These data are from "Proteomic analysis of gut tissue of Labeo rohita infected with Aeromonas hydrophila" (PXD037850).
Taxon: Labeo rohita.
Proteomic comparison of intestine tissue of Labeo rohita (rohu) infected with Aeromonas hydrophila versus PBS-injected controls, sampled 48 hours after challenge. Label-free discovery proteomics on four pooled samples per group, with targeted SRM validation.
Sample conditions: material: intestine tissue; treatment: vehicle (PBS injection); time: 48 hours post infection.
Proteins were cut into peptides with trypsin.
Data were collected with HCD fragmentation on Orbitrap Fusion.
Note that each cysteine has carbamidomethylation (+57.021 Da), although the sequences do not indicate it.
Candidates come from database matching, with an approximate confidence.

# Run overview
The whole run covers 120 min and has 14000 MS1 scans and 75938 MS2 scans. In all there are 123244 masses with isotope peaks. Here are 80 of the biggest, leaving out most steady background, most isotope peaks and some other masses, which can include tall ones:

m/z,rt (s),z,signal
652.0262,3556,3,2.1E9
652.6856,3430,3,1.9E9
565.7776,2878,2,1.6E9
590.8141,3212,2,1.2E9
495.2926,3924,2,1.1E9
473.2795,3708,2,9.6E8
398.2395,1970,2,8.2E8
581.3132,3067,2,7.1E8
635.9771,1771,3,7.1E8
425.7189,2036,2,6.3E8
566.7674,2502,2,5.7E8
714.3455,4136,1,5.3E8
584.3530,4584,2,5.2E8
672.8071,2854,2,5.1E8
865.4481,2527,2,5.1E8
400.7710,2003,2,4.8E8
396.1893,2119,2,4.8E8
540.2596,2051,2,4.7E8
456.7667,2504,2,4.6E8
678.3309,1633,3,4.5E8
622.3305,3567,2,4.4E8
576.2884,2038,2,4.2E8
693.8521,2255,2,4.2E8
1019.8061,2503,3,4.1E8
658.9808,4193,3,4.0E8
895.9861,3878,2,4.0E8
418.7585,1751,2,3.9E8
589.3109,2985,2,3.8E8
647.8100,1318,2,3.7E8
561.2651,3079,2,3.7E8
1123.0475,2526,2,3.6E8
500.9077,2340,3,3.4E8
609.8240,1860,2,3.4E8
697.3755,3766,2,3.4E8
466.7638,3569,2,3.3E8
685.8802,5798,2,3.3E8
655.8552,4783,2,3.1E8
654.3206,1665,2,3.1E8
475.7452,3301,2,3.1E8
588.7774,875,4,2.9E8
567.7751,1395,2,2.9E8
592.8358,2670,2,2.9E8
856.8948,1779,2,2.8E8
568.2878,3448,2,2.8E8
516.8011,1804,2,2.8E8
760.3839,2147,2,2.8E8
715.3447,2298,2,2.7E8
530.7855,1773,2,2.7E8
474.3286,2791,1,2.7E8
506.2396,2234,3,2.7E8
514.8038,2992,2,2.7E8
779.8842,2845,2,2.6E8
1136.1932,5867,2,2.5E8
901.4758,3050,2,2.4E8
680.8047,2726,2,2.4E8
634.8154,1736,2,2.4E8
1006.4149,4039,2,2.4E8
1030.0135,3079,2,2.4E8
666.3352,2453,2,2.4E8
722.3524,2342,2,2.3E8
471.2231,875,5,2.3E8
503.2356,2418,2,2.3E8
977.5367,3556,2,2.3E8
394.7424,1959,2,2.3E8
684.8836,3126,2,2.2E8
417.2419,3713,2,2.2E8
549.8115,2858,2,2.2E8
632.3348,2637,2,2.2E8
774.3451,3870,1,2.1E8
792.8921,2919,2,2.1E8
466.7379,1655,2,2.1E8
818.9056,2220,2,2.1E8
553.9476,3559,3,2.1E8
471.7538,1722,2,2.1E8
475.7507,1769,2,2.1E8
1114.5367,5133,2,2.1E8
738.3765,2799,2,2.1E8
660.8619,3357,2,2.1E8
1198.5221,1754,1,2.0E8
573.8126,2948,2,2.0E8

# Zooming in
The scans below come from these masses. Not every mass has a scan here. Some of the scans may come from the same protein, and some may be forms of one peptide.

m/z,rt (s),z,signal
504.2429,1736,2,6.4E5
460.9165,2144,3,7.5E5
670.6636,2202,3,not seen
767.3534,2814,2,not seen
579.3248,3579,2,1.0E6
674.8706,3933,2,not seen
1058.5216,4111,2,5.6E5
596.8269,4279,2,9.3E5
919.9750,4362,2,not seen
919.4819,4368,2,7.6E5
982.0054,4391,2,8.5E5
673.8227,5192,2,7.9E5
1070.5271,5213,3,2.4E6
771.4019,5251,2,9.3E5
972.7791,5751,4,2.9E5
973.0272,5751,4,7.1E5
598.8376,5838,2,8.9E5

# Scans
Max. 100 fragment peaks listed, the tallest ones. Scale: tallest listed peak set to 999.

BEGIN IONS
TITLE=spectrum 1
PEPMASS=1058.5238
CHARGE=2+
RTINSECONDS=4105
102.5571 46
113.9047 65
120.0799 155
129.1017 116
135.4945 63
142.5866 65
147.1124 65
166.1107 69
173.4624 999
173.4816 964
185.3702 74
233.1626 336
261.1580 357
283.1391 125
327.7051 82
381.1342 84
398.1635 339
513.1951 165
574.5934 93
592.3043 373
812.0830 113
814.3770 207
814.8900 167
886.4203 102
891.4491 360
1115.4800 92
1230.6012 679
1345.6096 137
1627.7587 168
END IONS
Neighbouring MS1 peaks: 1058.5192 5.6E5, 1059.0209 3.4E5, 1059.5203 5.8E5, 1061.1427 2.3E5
Putative IDs:
#1 FLLDPNADPNQPTTPQGYK | 90%
Explained peaks: {"y1": 147.1124, "y5": 592.3043, "y8": 891.4491, "y11": 1230.6012, "y15": 1627.7587, "y15^2": 814.3770, "b2": 261.1580, "b8": 886.4203, "y1-18": 129.1017, "a2": 233.1626, "internal PNA": 283.1391, "internal DPNA": 398.1635, "immonium F": 120.0799}

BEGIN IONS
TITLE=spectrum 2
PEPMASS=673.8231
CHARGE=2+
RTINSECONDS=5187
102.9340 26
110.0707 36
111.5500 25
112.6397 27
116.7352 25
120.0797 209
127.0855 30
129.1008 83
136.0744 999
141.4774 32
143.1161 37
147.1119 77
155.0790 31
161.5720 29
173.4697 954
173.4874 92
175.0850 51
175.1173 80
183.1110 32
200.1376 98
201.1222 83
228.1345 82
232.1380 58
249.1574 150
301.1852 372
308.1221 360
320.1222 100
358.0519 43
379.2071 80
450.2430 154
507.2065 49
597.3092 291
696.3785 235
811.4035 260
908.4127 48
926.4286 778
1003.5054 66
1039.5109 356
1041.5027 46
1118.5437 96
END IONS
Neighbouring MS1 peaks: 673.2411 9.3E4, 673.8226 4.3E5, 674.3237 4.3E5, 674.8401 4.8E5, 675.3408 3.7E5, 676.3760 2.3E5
Putative IDs:
#1 SGYIDDVFAFGR | 99%
Explained peaks: {"y1": 175.1173, "y2": 232.1380, "y3": 379.2071, "y4": 450.2430, "y5": 597.3092, "y6": 696.3785, "y7": 811.4035, "y8": 926.4286, "y9": 1039.5109, "b3": 308.1221, "y8-18": 908.4127, "internal YIDD": 507.2065, "immonium F": 120.0797, "immonium Y": 136.0744}

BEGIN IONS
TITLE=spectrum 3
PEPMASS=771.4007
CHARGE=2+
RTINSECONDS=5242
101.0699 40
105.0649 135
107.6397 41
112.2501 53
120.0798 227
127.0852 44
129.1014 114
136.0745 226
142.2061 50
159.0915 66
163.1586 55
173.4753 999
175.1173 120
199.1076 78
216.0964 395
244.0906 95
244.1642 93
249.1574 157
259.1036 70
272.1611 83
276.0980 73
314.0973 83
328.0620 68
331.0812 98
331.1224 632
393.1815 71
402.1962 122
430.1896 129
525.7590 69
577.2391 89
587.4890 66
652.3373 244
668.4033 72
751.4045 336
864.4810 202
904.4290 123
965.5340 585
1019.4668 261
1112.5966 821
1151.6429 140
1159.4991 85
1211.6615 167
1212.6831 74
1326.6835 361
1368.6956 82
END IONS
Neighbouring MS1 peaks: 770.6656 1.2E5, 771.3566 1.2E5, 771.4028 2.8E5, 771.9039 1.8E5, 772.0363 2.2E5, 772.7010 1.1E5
Putative IDs:
#1 SQDVFTLVQYVSR | 99%
Explained peaks: {"y1": 175.1173, "y5": 652.3373, "y6": 751.4045, "y7": 864.4810, "y8": 965.5340, "y9": 1112.5966, "y10": 1211.6615, "y11": 1326.6835, "b2": 216.0964, "b3": 331.1224, "b4": 430.1896, "b3-17": 314.0973, "a4": 402.1962, "internal QD": 244.0906, "immonium Q": 101.0699, "immonium F": 120.0798, "immonium Y": 136.0745}

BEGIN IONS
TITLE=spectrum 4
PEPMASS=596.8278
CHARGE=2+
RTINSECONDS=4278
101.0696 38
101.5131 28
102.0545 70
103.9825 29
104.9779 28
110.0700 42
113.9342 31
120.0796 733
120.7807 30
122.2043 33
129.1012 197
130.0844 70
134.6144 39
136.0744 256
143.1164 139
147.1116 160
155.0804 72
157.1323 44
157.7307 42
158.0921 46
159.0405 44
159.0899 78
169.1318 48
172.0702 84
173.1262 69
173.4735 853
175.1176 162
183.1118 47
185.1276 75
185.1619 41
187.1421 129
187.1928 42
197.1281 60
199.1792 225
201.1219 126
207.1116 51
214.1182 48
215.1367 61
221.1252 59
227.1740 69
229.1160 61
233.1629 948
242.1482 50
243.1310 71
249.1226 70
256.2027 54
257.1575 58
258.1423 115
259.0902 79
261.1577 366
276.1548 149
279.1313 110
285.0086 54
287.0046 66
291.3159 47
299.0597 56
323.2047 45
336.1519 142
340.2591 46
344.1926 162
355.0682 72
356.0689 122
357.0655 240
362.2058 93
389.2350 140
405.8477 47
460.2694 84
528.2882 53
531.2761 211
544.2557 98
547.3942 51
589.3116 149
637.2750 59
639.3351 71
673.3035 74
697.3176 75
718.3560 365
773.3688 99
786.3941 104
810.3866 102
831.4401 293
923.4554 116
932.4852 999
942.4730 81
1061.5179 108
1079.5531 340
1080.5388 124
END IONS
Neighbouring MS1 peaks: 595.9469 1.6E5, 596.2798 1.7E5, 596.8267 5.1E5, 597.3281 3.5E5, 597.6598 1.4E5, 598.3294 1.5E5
Putative IDs:
#1 IFTLEEAIEK | 99%
Explained peaks: {"y1": 147.1116, "y2": 276.1548, "y3": 389.2350, "y4": 460.2694, "y5": 589.3116, "y6": 718.3560, "y7": 831.4401, "y8": 932.4852, "y9": 1079.5531, "b2": 261.1577, "b3": 362.2058, "y1-18": 129.1012, "y1-17": 130.0844, "y2-18": 258.1423, "y9-18^2": 531.2761, "b3-18": 344.1926, "b7-18": 786.3941, "a2": 233.1629, "internal AI-28": 157.1323, "internal AI": 185.1276, "internal TL-28": 187.1421, "internal TL-18": 197.1281, "internal TL": 215.1367, "internal FT-28": 221.1252, "internal LE": 243.1310, "internal FT": 249.1226, "internal EE": 259.0902, "immonium E": 102.0545, "immonium F": 120.0796}

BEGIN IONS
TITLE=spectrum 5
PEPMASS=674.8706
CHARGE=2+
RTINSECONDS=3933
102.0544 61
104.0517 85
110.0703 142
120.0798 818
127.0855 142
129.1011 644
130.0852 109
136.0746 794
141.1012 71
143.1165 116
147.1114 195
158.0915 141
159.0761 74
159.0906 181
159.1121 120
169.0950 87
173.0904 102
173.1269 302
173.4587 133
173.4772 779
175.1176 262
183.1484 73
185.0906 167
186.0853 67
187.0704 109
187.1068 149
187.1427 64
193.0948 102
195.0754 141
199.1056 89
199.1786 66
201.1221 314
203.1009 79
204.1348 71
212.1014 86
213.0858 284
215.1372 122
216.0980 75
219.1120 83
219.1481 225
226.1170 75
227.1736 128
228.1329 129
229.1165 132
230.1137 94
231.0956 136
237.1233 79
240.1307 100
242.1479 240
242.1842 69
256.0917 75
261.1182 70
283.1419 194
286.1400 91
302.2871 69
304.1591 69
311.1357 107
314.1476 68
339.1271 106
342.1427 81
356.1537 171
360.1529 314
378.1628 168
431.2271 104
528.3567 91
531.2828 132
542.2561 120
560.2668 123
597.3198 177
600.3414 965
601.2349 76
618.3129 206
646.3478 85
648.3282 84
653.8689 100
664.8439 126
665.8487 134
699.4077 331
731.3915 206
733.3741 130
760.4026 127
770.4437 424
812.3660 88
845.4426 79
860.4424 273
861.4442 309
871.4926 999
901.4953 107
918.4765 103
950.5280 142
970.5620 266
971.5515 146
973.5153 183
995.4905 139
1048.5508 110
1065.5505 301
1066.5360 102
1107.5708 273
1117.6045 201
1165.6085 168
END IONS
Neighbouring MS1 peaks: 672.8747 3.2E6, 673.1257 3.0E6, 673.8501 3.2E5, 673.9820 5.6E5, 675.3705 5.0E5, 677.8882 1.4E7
Putative IDs:
#1 ETFVTAVPSLQR via the M+1 peak | 99%
Explained peaks: {"y1": 175.1176, "y5": 600.3414, "y6": 699.4077, "y7": 770.4437, "y8": 871.4926, "y9": 970.5620, "b2": 231.0956, "b3": 378.1628, "y1-17": 158.0915, "b2-18": 213.0858, "b3-18": 360.1529, "b5-18": 560.2668, "a1": 102.0544, "a2": 203.1009, "precursor-17^2": 665.8487, "immonium F": 120.0798}

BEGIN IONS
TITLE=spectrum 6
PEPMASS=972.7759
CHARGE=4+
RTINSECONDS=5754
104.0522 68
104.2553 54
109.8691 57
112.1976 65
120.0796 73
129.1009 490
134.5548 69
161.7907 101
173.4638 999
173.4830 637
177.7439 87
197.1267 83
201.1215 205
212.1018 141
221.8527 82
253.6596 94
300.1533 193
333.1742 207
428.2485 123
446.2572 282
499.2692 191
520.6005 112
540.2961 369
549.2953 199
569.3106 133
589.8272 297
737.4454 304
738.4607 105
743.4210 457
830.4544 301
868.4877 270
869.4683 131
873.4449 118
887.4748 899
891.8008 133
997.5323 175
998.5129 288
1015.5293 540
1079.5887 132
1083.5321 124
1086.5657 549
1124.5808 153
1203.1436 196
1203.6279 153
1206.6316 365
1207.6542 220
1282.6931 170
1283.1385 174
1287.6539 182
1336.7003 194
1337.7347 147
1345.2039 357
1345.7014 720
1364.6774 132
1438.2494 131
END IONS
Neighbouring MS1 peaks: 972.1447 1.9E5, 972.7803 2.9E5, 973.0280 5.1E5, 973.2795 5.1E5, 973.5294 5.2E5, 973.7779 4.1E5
Putative IDs:
#1 DALKPVLMQTVEGTPVFLHTSPLVDIAQGSPSILADK | 90%
Explained peaks: {"y3": 333.1742, "y4": 446.2572, "y7": 743.4210, "y8": 830.4544, "y9": 887.4748, "y10": 1015.5293, "y11": 1086.5657, "y23^2": 1203.1436, "b3": 300.1533, "b4": 428.2485, "b7": 737.4454, "b8": 868.4877, "b10^2": 549.2953, "b25^2": 1345.2039, "y1-18": 129.1009, "y9-18": 869.4683, "y10-18": 997.5323, "y10-17": 998.5129, "y10-18^2": 499.2692, "y28-17^2": 1438.2494, "b10-18": 1079.5887, "b10-18^2": 540.2961, "b11-18^2": 589.8272, "b21-17^2": 1124.5808, "b25-17^2": 1336.7003, "internal PV": 197.1267, "internal TV": 201.1215, "immonium M": 104.0522, "immonium F": 120.0796, "b25^2 M+1": 1345.7014}

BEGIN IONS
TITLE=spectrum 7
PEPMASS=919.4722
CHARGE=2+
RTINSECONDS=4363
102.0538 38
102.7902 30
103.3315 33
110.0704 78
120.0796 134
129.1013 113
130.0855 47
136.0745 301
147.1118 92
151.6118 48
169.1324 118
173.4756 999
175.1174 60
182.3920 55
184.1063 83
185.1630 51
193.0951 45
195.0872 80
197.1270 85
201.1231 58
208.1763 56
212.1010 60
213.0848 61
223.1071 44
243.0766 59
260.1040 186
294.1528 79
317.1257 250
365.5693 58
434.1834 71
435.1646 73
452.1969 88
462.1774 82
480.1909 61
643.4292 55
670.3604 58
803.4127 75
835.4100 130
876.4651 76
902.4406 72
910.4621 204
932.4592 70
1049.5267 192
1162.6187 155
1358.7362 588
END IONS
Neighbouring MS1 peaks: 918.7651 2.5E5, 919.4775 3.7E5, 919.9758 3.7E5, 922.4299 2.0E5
Putative IDs:
#1 QMGYPVLTLTNTATEAK | 90%
Explained peaks: {"y1": 147.1118, "y8": 835.4100, "y10": 1049.5267, "y11": 1162.6187, "y13": 1358.7362, "b2": 260.1040, "b3": 317.1257, "b4": 480.1909, "y1-18": 129.1013, "y1-17": 130.0855, "y2-17": 201.1231, "b2-17": 243.0766, "b4-18": 462.1774, "precursor-18^2": 910.4621, "internal PV-28": 169.1324, "internal PV": 197.1270, "immonium E": 102.0538, "immonium Y": 136.0745}

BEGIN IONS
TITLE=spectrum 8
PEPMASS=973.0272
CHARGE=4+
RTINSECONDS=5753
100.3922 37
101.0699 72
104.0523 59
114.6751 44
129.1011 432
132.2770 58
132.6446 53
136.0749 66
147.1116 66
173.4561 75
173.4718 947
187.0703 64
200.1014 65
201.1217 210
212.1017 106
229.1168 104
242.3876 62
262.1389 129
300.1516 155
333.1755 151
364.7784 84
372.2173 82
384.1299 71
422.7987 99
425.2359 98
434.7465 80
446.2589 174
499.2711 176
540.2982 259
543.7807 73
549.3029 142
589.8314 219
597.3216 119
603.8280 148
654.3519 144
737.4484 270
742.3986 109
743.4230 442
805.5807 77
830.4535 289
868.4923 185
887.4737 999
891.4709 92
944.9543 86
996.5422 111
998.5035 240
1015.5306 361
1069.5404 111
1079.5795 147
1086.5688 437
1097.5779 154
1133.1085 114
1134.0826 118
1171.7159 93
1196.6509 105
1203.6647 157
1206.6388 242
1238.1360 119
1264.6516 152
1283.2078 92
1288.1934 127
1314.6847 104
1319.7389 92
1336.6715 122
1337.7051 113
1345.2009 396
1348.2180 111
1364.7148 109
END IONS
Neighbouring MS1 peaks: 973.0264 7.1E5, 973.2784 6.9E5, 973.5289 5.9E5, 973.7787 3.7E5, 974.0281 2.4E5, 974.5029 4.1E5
Putative IDs:
#1 DALKPVLMQTVEGTPVFLHTSPLVDIAQGSPSILADK via the M+1 peak | 99%
Explained peaks: {"y1": 147.1116, "y2": 262.1389, "y3": 333.1755, "y4": 446.2589, "y7": 743.4230, "y7^2": 372.2173, "y8": 830.4535, "y9": 887.4737, "y10": 1015.5306, "y11": 1086.5688, "y11^2": 543.7807, "y13": 1314.6847, "b2": 187.0703, "b3": 300.1516, "b7": 737.4484, "b8": 868.4923, "b8^2": 434.7465, "b9": 996.5422, "b10": 1097.5779, "b10^2": 549.3029, "b11": 1196.6509, "b14^2": 742.3986, "b21^2": 1133.1085, "b23^2": 1238.1360, "b25^2": 1345.2009, "y1-18": 129.1011, "y10-17": 998.5035, "y10-18^2": 499.2711, "y11-17": 1069.5404, "y26-18^2": 1337.7051, "b10-18": 1079.5795, "b10-18^2": 540.2982, "b11-18^2": 589.8314, "b12-18^2": 654.3519, "b13-18": 1364.7148, "b25-17^2": 1336.6715, "internal AQ": 200.1014, "internal TV": 201.1217, "internal VE": 229.1168, "internal PLVD": 425.2359, "internal PSILAD": 597.3216, "immonium Q": 101.0699, "immonium M": 104.0523}

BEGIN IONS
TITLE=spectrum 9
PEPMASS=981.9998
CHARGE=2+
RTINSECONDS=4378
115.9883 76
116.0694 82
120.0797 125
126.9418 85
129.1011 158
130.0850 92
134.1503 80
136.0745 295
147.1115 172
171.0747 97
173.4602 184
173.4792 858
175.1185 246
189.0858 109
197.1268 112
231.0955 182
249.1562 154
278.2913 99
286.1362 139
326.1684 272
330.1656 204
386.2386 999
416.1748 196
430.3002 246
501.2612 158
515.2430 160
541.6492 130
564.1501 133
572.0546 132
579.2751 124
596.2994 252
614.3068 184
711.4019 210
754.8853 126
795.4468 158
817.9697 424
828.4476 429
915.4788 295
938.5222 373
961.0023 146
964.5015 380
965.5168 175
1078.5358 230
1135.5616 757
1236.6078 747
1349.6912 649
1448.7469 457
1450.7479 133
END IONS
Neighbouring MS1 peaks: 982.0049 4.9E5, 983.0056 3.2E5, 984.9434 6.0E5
Putative IDs:
#1 GQTEVVITGYSPADDGLIK | 90%
Explained peaks: {"y1": 147.1115, "y4": 430.3002, "y9": 915.4788, "y10": 1078.5358, "y12": 1236.6078, "y13": 1349.6912, "y14": 1448.7469, "b4": 416.1748, "b5": 515.2430, "b6": 614.3068, "b8": 828.4476, "b11": 1135.5616, "y1-18": 129.1011, "y1-17": 130.0850, "b6-18": 596.2994, "internal TE": 231.0955, "internal DGL": 286.1362, "internal TEV": 330.1656, "immonium Y": 136.0745}

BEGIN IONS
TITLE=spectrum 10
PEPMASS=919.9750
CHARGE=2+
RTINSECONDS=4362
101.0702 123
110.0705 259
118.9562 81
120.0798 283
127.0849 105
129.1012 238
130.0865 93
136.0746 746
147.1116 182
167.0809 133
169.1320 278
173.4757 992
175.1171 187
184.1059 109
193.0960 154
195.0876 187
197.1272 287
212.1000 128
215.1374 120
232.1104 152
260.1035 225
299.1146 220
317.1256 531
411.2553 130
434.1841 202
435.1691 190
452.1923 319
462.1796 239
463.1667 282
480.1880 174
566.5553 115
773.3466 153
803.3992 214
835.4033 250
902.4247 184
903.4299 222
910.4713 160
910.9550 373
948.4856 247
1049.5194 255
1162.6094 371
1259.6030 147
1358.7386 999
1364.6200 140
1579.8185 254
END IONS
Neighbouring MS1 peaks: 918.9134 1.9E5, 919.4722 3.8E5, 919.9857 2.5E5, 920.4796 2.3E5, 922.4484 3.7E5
Putative IDs:
#1 QMGYPVLTLTNTATEAK via the M+1 peak | 90%
Explained peaks: {"y1": 147.1116, "y8": 835.4033, "y9": 948.4856, "y10": 1049.5194, "y11": 1162.6094, "y13": 1358.7386, "b2": 260.1035, "b3": 317.1256, "b4": 480.1880, "y1-18": 129.1012, "y1-17": 130.0865, "b3-18": 299.1146, "b4-18": 462.1796, "b4-17": 463.1667, "a1": 101.0702, "a2": 232.1104, "a4": 452.1923, "precursor-18^2": 910.4713, "precursor-17^2": 910.9550, "internal PV-28": 169.1320, "internal PV": 197.1272, "internal LT": 215.1374, "internal PVLT": 411.2553, "immonium Y": 136.0746}

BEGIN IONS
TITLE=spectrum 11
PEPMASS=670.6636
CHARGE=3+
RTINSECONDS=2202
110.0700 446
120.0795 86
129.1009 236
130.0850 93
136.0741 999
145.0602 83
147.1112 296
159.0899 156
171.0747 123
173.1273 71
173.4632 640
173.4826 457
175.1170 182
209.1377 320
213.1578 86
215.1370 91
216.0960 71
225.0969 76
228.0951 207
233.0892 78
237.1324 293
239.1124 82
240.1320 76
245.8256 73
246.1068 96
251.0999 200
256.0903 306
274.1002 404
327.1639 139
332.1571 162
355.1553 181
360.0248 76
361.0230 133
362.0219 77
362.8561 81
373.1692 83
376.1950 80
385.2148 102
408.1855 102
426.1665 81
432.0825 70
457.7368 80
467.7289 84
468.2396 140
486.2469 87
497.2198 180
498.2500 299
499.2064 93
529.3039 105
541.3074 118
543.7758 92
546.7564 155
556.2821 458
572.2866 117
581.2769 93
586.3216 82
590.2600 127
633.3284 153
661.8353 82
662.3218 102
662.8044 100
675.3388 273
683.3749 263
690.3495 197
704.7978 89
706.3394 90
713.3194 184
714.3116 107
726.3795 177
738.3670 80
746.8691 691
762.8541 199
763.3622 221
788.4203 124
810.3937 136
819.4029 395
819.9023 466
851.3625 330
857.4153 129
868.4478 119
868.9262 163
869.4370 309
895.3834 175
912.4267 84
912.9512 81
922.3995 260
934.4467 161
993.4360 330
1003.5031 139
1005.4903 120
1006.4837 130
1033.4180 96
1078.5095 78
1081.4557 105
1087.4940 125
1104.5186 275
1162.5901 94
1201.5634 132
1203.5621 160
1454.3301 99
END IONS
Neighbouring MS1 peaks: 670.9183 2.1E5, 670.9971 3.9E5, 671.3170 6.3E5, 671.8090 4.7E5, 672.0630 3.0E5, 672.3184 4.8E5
Putative IDs:
#1 DGTVLVSHGGTEMGQGVHTK | 99%
Explained peaks: {"y1": 147.1112, "y3": 385.2148, "y5": 541.3074, "y7": 726.3795, "y8": 857.4153, "y10": 1087.4940, "y12": 1201.5634, "y14^2": 713.3194, "y15^2": 762.8541, "y16^2": 819.4029, "y17^2": 868.9262, "b3": 274.1002, "b4": 373.1692, "b5": 486.2469, "y1-18": 129.1009, "y1-17": 130.0850, "y14-17^2": 704.7978, "y16-18^2": 810.3937, "b3-18": 256.0903, "b4-18": 355.1553, "b5-18": 468.2396, "b11-18": 1006.4837, "a2": 145.0602, "a3": 246.1068, "internal GGT": 216.0960, "immonium H": 110.0700, "y15^2 M+1": 763.3622, "y16^2 M+1": 819.9023}

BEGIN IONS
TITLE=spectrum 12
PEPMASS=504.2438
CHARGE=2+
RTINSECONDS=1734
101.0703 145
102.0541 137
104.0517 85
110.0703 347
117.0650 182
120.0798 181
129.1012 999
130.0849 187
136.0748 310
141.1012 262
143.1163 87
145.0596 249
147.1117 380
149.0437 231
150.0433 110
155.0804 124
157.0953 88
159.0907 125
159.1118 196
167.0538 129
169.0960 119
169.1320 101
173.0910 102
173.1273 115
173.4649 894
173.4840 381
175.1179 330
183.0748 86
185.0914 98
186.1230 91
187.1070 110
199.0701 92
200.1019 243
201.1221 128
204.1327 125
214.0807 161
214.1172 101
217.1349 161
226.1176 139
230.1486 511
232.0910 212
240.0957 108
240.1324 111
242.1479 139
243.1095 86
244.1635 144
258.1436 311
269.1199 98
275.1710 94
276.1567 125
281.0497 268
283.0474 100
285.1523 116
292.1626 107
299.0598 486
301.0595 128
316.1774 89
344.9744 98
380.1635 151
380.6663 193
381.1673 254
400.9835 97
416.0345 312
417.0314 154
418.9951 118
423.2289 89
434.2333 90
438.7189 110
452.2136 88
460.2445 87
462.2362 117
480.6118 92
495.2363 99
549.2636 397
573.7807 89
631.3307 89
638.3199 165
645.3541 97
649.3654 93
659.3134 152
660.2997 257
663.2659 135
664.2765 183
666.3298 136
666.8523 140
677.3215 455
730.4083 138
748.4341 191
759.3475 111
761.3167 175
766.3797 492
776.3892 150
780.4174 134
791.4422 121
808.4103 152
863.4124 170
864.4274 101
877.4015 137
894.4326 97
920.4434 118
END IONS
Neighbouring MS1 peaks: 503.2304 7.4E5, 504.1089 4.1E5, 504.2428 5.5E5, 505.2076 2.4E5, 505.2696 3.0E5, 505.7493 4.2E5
Putative IDs:
#1 SGSVQSWEK | 99%
Explained peaks: {"y1": 147.1117, "y2": 276.1567, "y3": 462.2362, "y4": 549.2636, "y5": 677.3215, "y6": 776.3892, "y7": 863.4124, "y8": 920.4434, "b2": 145.0596, "b3": 232.0910, "y1-18": 129.1012, "y1-17": 130.0849, "y2-18": 258.1436, "y5-18": 659.3134, "y5-17": 660.2997, "y8-17^2": 452.2136, "b3-18": 214.0807, "a2": 117.0650, "precursor-18^2": 495.2363, "immonium Q": 101.0703, "immonium E": 102.0541, "immonium W": 159.0907}

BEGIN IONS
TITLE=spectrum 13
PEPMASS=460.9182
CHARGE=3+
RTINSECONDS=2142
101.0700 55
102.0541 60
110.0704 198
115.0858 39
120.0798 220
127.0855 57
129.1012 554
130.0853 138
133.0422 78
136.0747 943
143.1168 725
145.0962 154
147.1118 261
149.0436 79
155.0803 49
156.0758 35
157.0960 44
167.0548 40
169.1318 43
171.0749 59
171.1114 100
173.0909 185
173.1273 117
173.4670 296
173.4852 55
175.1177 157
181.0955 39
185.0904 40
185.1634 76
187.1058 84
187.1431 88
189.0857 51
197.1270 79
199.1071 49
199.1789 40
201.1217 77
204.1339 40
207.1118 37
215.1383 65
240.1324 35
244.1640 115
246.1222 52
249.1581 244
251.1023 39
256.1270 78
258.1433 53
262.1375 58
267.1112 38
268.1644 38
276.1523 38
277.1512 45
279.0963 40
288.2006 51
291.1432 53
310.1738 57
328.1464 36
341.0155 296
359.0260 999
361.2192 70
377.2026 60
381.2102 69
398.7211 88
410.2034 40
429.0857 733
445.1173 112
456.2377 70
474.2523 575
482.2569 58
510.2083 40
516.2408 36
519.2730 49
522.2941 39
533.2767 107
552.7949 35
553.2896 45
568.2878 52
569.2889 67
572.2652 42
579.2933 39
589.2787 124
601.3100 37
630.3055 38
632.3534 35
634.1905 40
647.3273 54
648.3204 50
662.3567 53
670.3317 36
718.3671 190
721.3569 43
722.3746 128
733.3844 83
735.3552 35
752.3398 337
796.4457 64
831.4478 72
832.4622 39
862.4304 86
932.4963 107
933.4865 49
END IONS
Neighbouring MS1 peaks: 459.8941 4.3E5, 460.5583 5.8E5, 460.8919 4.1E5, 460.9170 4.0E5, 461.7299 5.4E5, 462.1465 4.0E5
Putative IDs:
#1 YLTATLAQEKDK | 99%
Explained peaks: {"y1": 147.1118, "y2": 262.1375, "y4": 519.2730, "y5": 647.3273, "y6": 718.3671, "y7": 831.4478, "y8": 932.4963, "y10^2": 552.7949, "b2": 277.1512, "y1-18": 129.1012, "y1-17": 130.0853, "y3-17^2": 187.1058, "y5-17": 630.3055, "a2": 249.1581, "immonium Q": 101.0700, "immonium E": 102.0541, "immonium Y": 136.0747}
Looks chimeric with: GWHEVTTSTAYK/3 at m/z 460.56, with y2 310.1738, y3 381.2102, y4 482.2569, b4 510.2083, y5 569.2889, y6 670.3317

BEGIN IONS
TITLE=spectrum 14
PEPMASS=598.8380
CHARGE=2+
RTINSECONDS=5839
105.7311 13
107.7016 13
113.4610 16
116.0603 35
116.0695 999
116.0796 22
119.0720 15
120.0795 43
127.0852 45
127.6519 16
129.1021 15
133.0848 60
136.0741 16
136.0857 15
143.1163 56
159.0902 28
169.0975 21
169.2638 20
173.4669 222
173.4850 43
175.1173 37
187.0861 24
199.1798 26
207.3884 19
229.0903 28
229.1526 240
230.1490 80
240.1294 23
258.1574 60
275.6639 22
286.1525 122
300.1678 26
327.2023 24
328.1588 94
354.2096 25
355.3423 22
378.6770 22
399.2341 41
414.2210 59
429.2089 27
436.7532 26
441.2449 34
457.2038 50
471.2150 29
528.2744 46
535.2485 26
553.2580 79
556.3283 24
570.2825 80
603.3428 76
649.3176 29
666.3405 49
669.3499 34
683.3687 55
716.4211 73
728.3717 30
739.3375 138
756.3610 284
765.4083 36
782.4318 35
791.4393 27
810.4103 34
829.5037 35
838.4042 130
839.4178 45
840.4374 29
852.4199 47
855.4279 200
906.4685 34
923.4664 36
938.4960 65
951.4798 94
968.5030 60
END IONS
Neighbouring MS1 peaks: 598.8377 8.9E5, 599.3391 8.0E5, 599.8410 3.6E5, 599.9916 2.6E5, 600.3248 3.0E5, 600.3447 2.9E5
Putative IDs:
#1 VWLENNVLLP | 99%
Explained peaks: {"y1": 116.0695, "y2": 229.1526, "b2": 286.1525, "b3": 399.2341, "b4": 528.2744, "b6": 756.3610, "b7": 855.4279, "b8": 968.5030, "b6-17": 739.3375, "b7-17": 838.4042, "b8-17": 951.4798, "a2": 258.1574, "internal NN": 229.0903, "internal WL": 300.1678, "internal NVL": 327.2023, "internal NNV": 328.1588, "internal WLE": 429.2089, "internal NNVL": 441.2449, "internal LENN": 471.2150, "immonium W": 159.0902}

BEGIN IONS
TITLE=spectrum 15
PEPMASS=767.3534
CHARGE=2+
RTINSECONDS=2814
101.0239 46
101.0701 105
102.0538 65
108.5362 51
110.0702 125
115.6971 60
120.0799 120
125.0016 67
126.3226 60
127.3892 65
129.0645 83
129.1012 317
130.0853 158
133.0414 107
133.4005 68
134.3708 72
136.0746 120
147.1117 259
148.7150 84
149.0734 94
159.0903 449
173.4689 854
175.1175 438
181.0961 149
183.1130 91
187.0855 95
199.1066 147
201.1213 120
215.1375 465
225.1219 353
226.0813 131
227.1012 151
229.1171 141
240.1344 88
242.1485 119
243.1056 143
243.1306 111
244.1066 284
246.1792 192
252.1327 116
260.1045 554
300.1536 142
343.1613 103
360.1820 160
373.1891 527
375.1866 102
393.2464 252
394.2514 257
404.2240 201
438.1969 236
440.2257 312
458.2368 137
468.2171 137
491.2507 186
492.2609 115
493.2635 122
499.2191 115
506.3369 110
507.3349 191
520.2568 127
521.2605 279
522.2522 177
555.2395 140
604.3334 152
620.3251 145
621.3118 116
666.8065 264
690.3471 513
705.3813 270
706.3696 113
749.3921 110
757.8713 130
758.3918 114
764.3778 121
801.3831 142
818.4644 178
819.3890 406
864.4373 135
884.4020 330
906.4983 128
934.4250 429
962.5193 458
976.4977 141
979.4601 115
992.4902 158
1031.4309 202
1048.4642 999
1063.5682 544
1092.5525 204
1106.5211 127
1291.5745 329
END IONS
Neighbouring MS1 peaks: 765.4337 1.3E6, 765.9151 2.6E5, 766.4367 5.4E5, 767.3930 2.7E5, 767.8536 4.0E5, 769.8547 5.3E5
Putative IDs:
#1 ELGWNDEGTQTQR | 99%
Explained peaks: {"y1": 175.1175, "y3": 404.2240, "y6": 690.3471, "y7": 819.3890, "y8": 934.4250, "y9": 1048.4642, "y11": 1291.5745, "b2": 243.1306, "b3": 300.1536, "y7-18": 801.3831, "y9-17": 1031.4309, "b2-18": 225.1219, "b4-18": 468.2171, "a1": 102.0538, "a2": 215.1375, "immonium Q": 101.0701, "immonium W": 159.0903}

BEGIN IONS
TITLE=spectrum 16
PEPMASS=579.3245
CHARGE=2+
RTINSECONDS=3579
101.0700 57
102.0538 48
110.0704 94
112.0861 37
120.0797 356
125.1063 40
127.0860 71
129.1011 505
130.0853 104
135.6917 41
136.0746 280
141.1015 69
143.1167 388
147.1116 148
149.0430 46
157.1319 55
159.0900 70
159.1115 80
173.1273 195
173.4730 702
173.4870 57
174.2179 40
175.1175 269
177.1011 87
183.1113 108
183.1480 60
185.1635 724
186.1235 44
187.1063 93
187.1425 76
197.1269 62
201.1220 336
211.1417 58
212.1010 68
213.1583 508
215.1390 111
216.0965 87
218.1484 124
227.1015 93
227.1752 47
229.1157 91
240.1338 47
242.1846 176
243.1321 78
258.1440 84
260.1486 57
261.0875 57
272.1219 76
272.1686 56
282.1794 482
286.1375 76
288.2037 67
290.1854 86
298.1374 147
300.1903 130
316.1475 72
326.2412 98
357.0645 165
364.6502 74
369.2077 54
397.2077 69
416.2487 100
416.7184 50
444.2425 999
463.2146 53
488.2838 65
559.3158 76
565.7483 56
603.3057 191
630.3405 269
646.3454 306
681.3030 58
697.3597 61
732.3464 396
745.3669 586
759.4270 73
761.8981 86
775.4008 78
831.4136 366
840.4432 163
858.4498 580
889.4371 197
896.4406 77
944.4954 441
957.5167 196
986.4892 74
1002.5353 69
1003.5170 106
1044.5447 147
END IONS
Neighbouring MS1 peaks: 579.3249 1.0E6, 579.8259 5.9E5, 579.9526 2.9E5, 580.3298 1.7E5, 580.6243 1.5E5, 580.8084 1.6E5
Putative IDs: no confident match

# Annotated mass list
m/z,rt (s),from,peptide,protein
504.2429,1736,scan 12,SGSVQSWEK,Aminopeptidase (A0ABQ8M683)
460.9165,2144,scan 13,YLTATLAQEKDK,Aminopeptidase (A0ABQ8M683)
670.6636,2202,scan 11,DGTVLVSHGGTEMGQGVHTK,Aldehyde oxidase 1-like protein (A0A498MB87)
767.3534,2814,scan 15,ELGWNDEGTQTQR,Aminopeptidase (A0ABQ8M683)
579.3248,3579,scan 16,unlabelled,-
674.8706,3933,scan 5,ETFVTAVPSLQR via the M+1 peak,Aminopeptidase (A0ABQ8M683)
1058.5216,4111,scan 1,FLLDPNADPNQPTTPQGYK,Aminopeptidase (A0ABQ8M683)
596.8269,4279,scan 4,IFTLEEAIEK,Aldehyde oxidase 1-like protein (A0A498MB87)
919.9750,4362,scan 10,QMGYPVLTLTNTATEAK via the M+1 peak,Aminopeptidase (A0ABQ8M683)
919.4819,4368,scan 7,QMGYPVLTLTNTATEAK,Aminopeptidase (A0ABQ8M683)
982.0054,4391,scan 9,GQTEVVITGYSPADDGLIK,Aminopeptidase (A0ABQ8M683)
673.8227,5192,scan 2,SGYIDDVFAFGR,Aminopeptidase (A0ABQ8M683)
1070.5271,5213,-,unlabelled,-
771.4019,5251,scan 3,SQDVFTLVQYVSR,Aminopeptidase (A0ABQ8M683)
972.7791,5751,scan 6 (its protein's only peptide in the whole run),DALKPVLMQTVEGTPVFLHTSPLVDIAQGSPSILADK,"C-1-tetrahydrofolate synthase, cytoplasmic (A0ABQ8LMV1) (rests on one peptide)"
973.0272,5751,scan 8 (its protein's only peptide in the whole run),DALKPVLMQTVEGTPVFLHTSPLVDIAQGSPSILADK via the M+1 peak,"C-1-tetrahydrofolate synthase, cytoplasmic (A0ABQ8LMV1) (rests on one peptide)"
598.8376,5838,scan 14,VWLENNVLLP,Aminopeptidase (A0ABQ8M683)

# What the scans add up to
- Scans 1, 2, 3, 5, 7, 9, 10, 12, 13, 14 and 15: 10 peptides of Aminopeptidase (H4Q32_009083, A0ABQ8M683). These scans cover residues 132-143, 522-538, 544-562, 584-602, 640-651, 714-726, 780-788, 793-804, 833-845 and 935-944 of its 944 residues.
- Scans 4 and 11: 2 peptides of Aldehyde oxidase 1-like protein (ROHU_008137, A0A498MB87). These scans cover residues 477-486 and 734-753 of its 974 residues.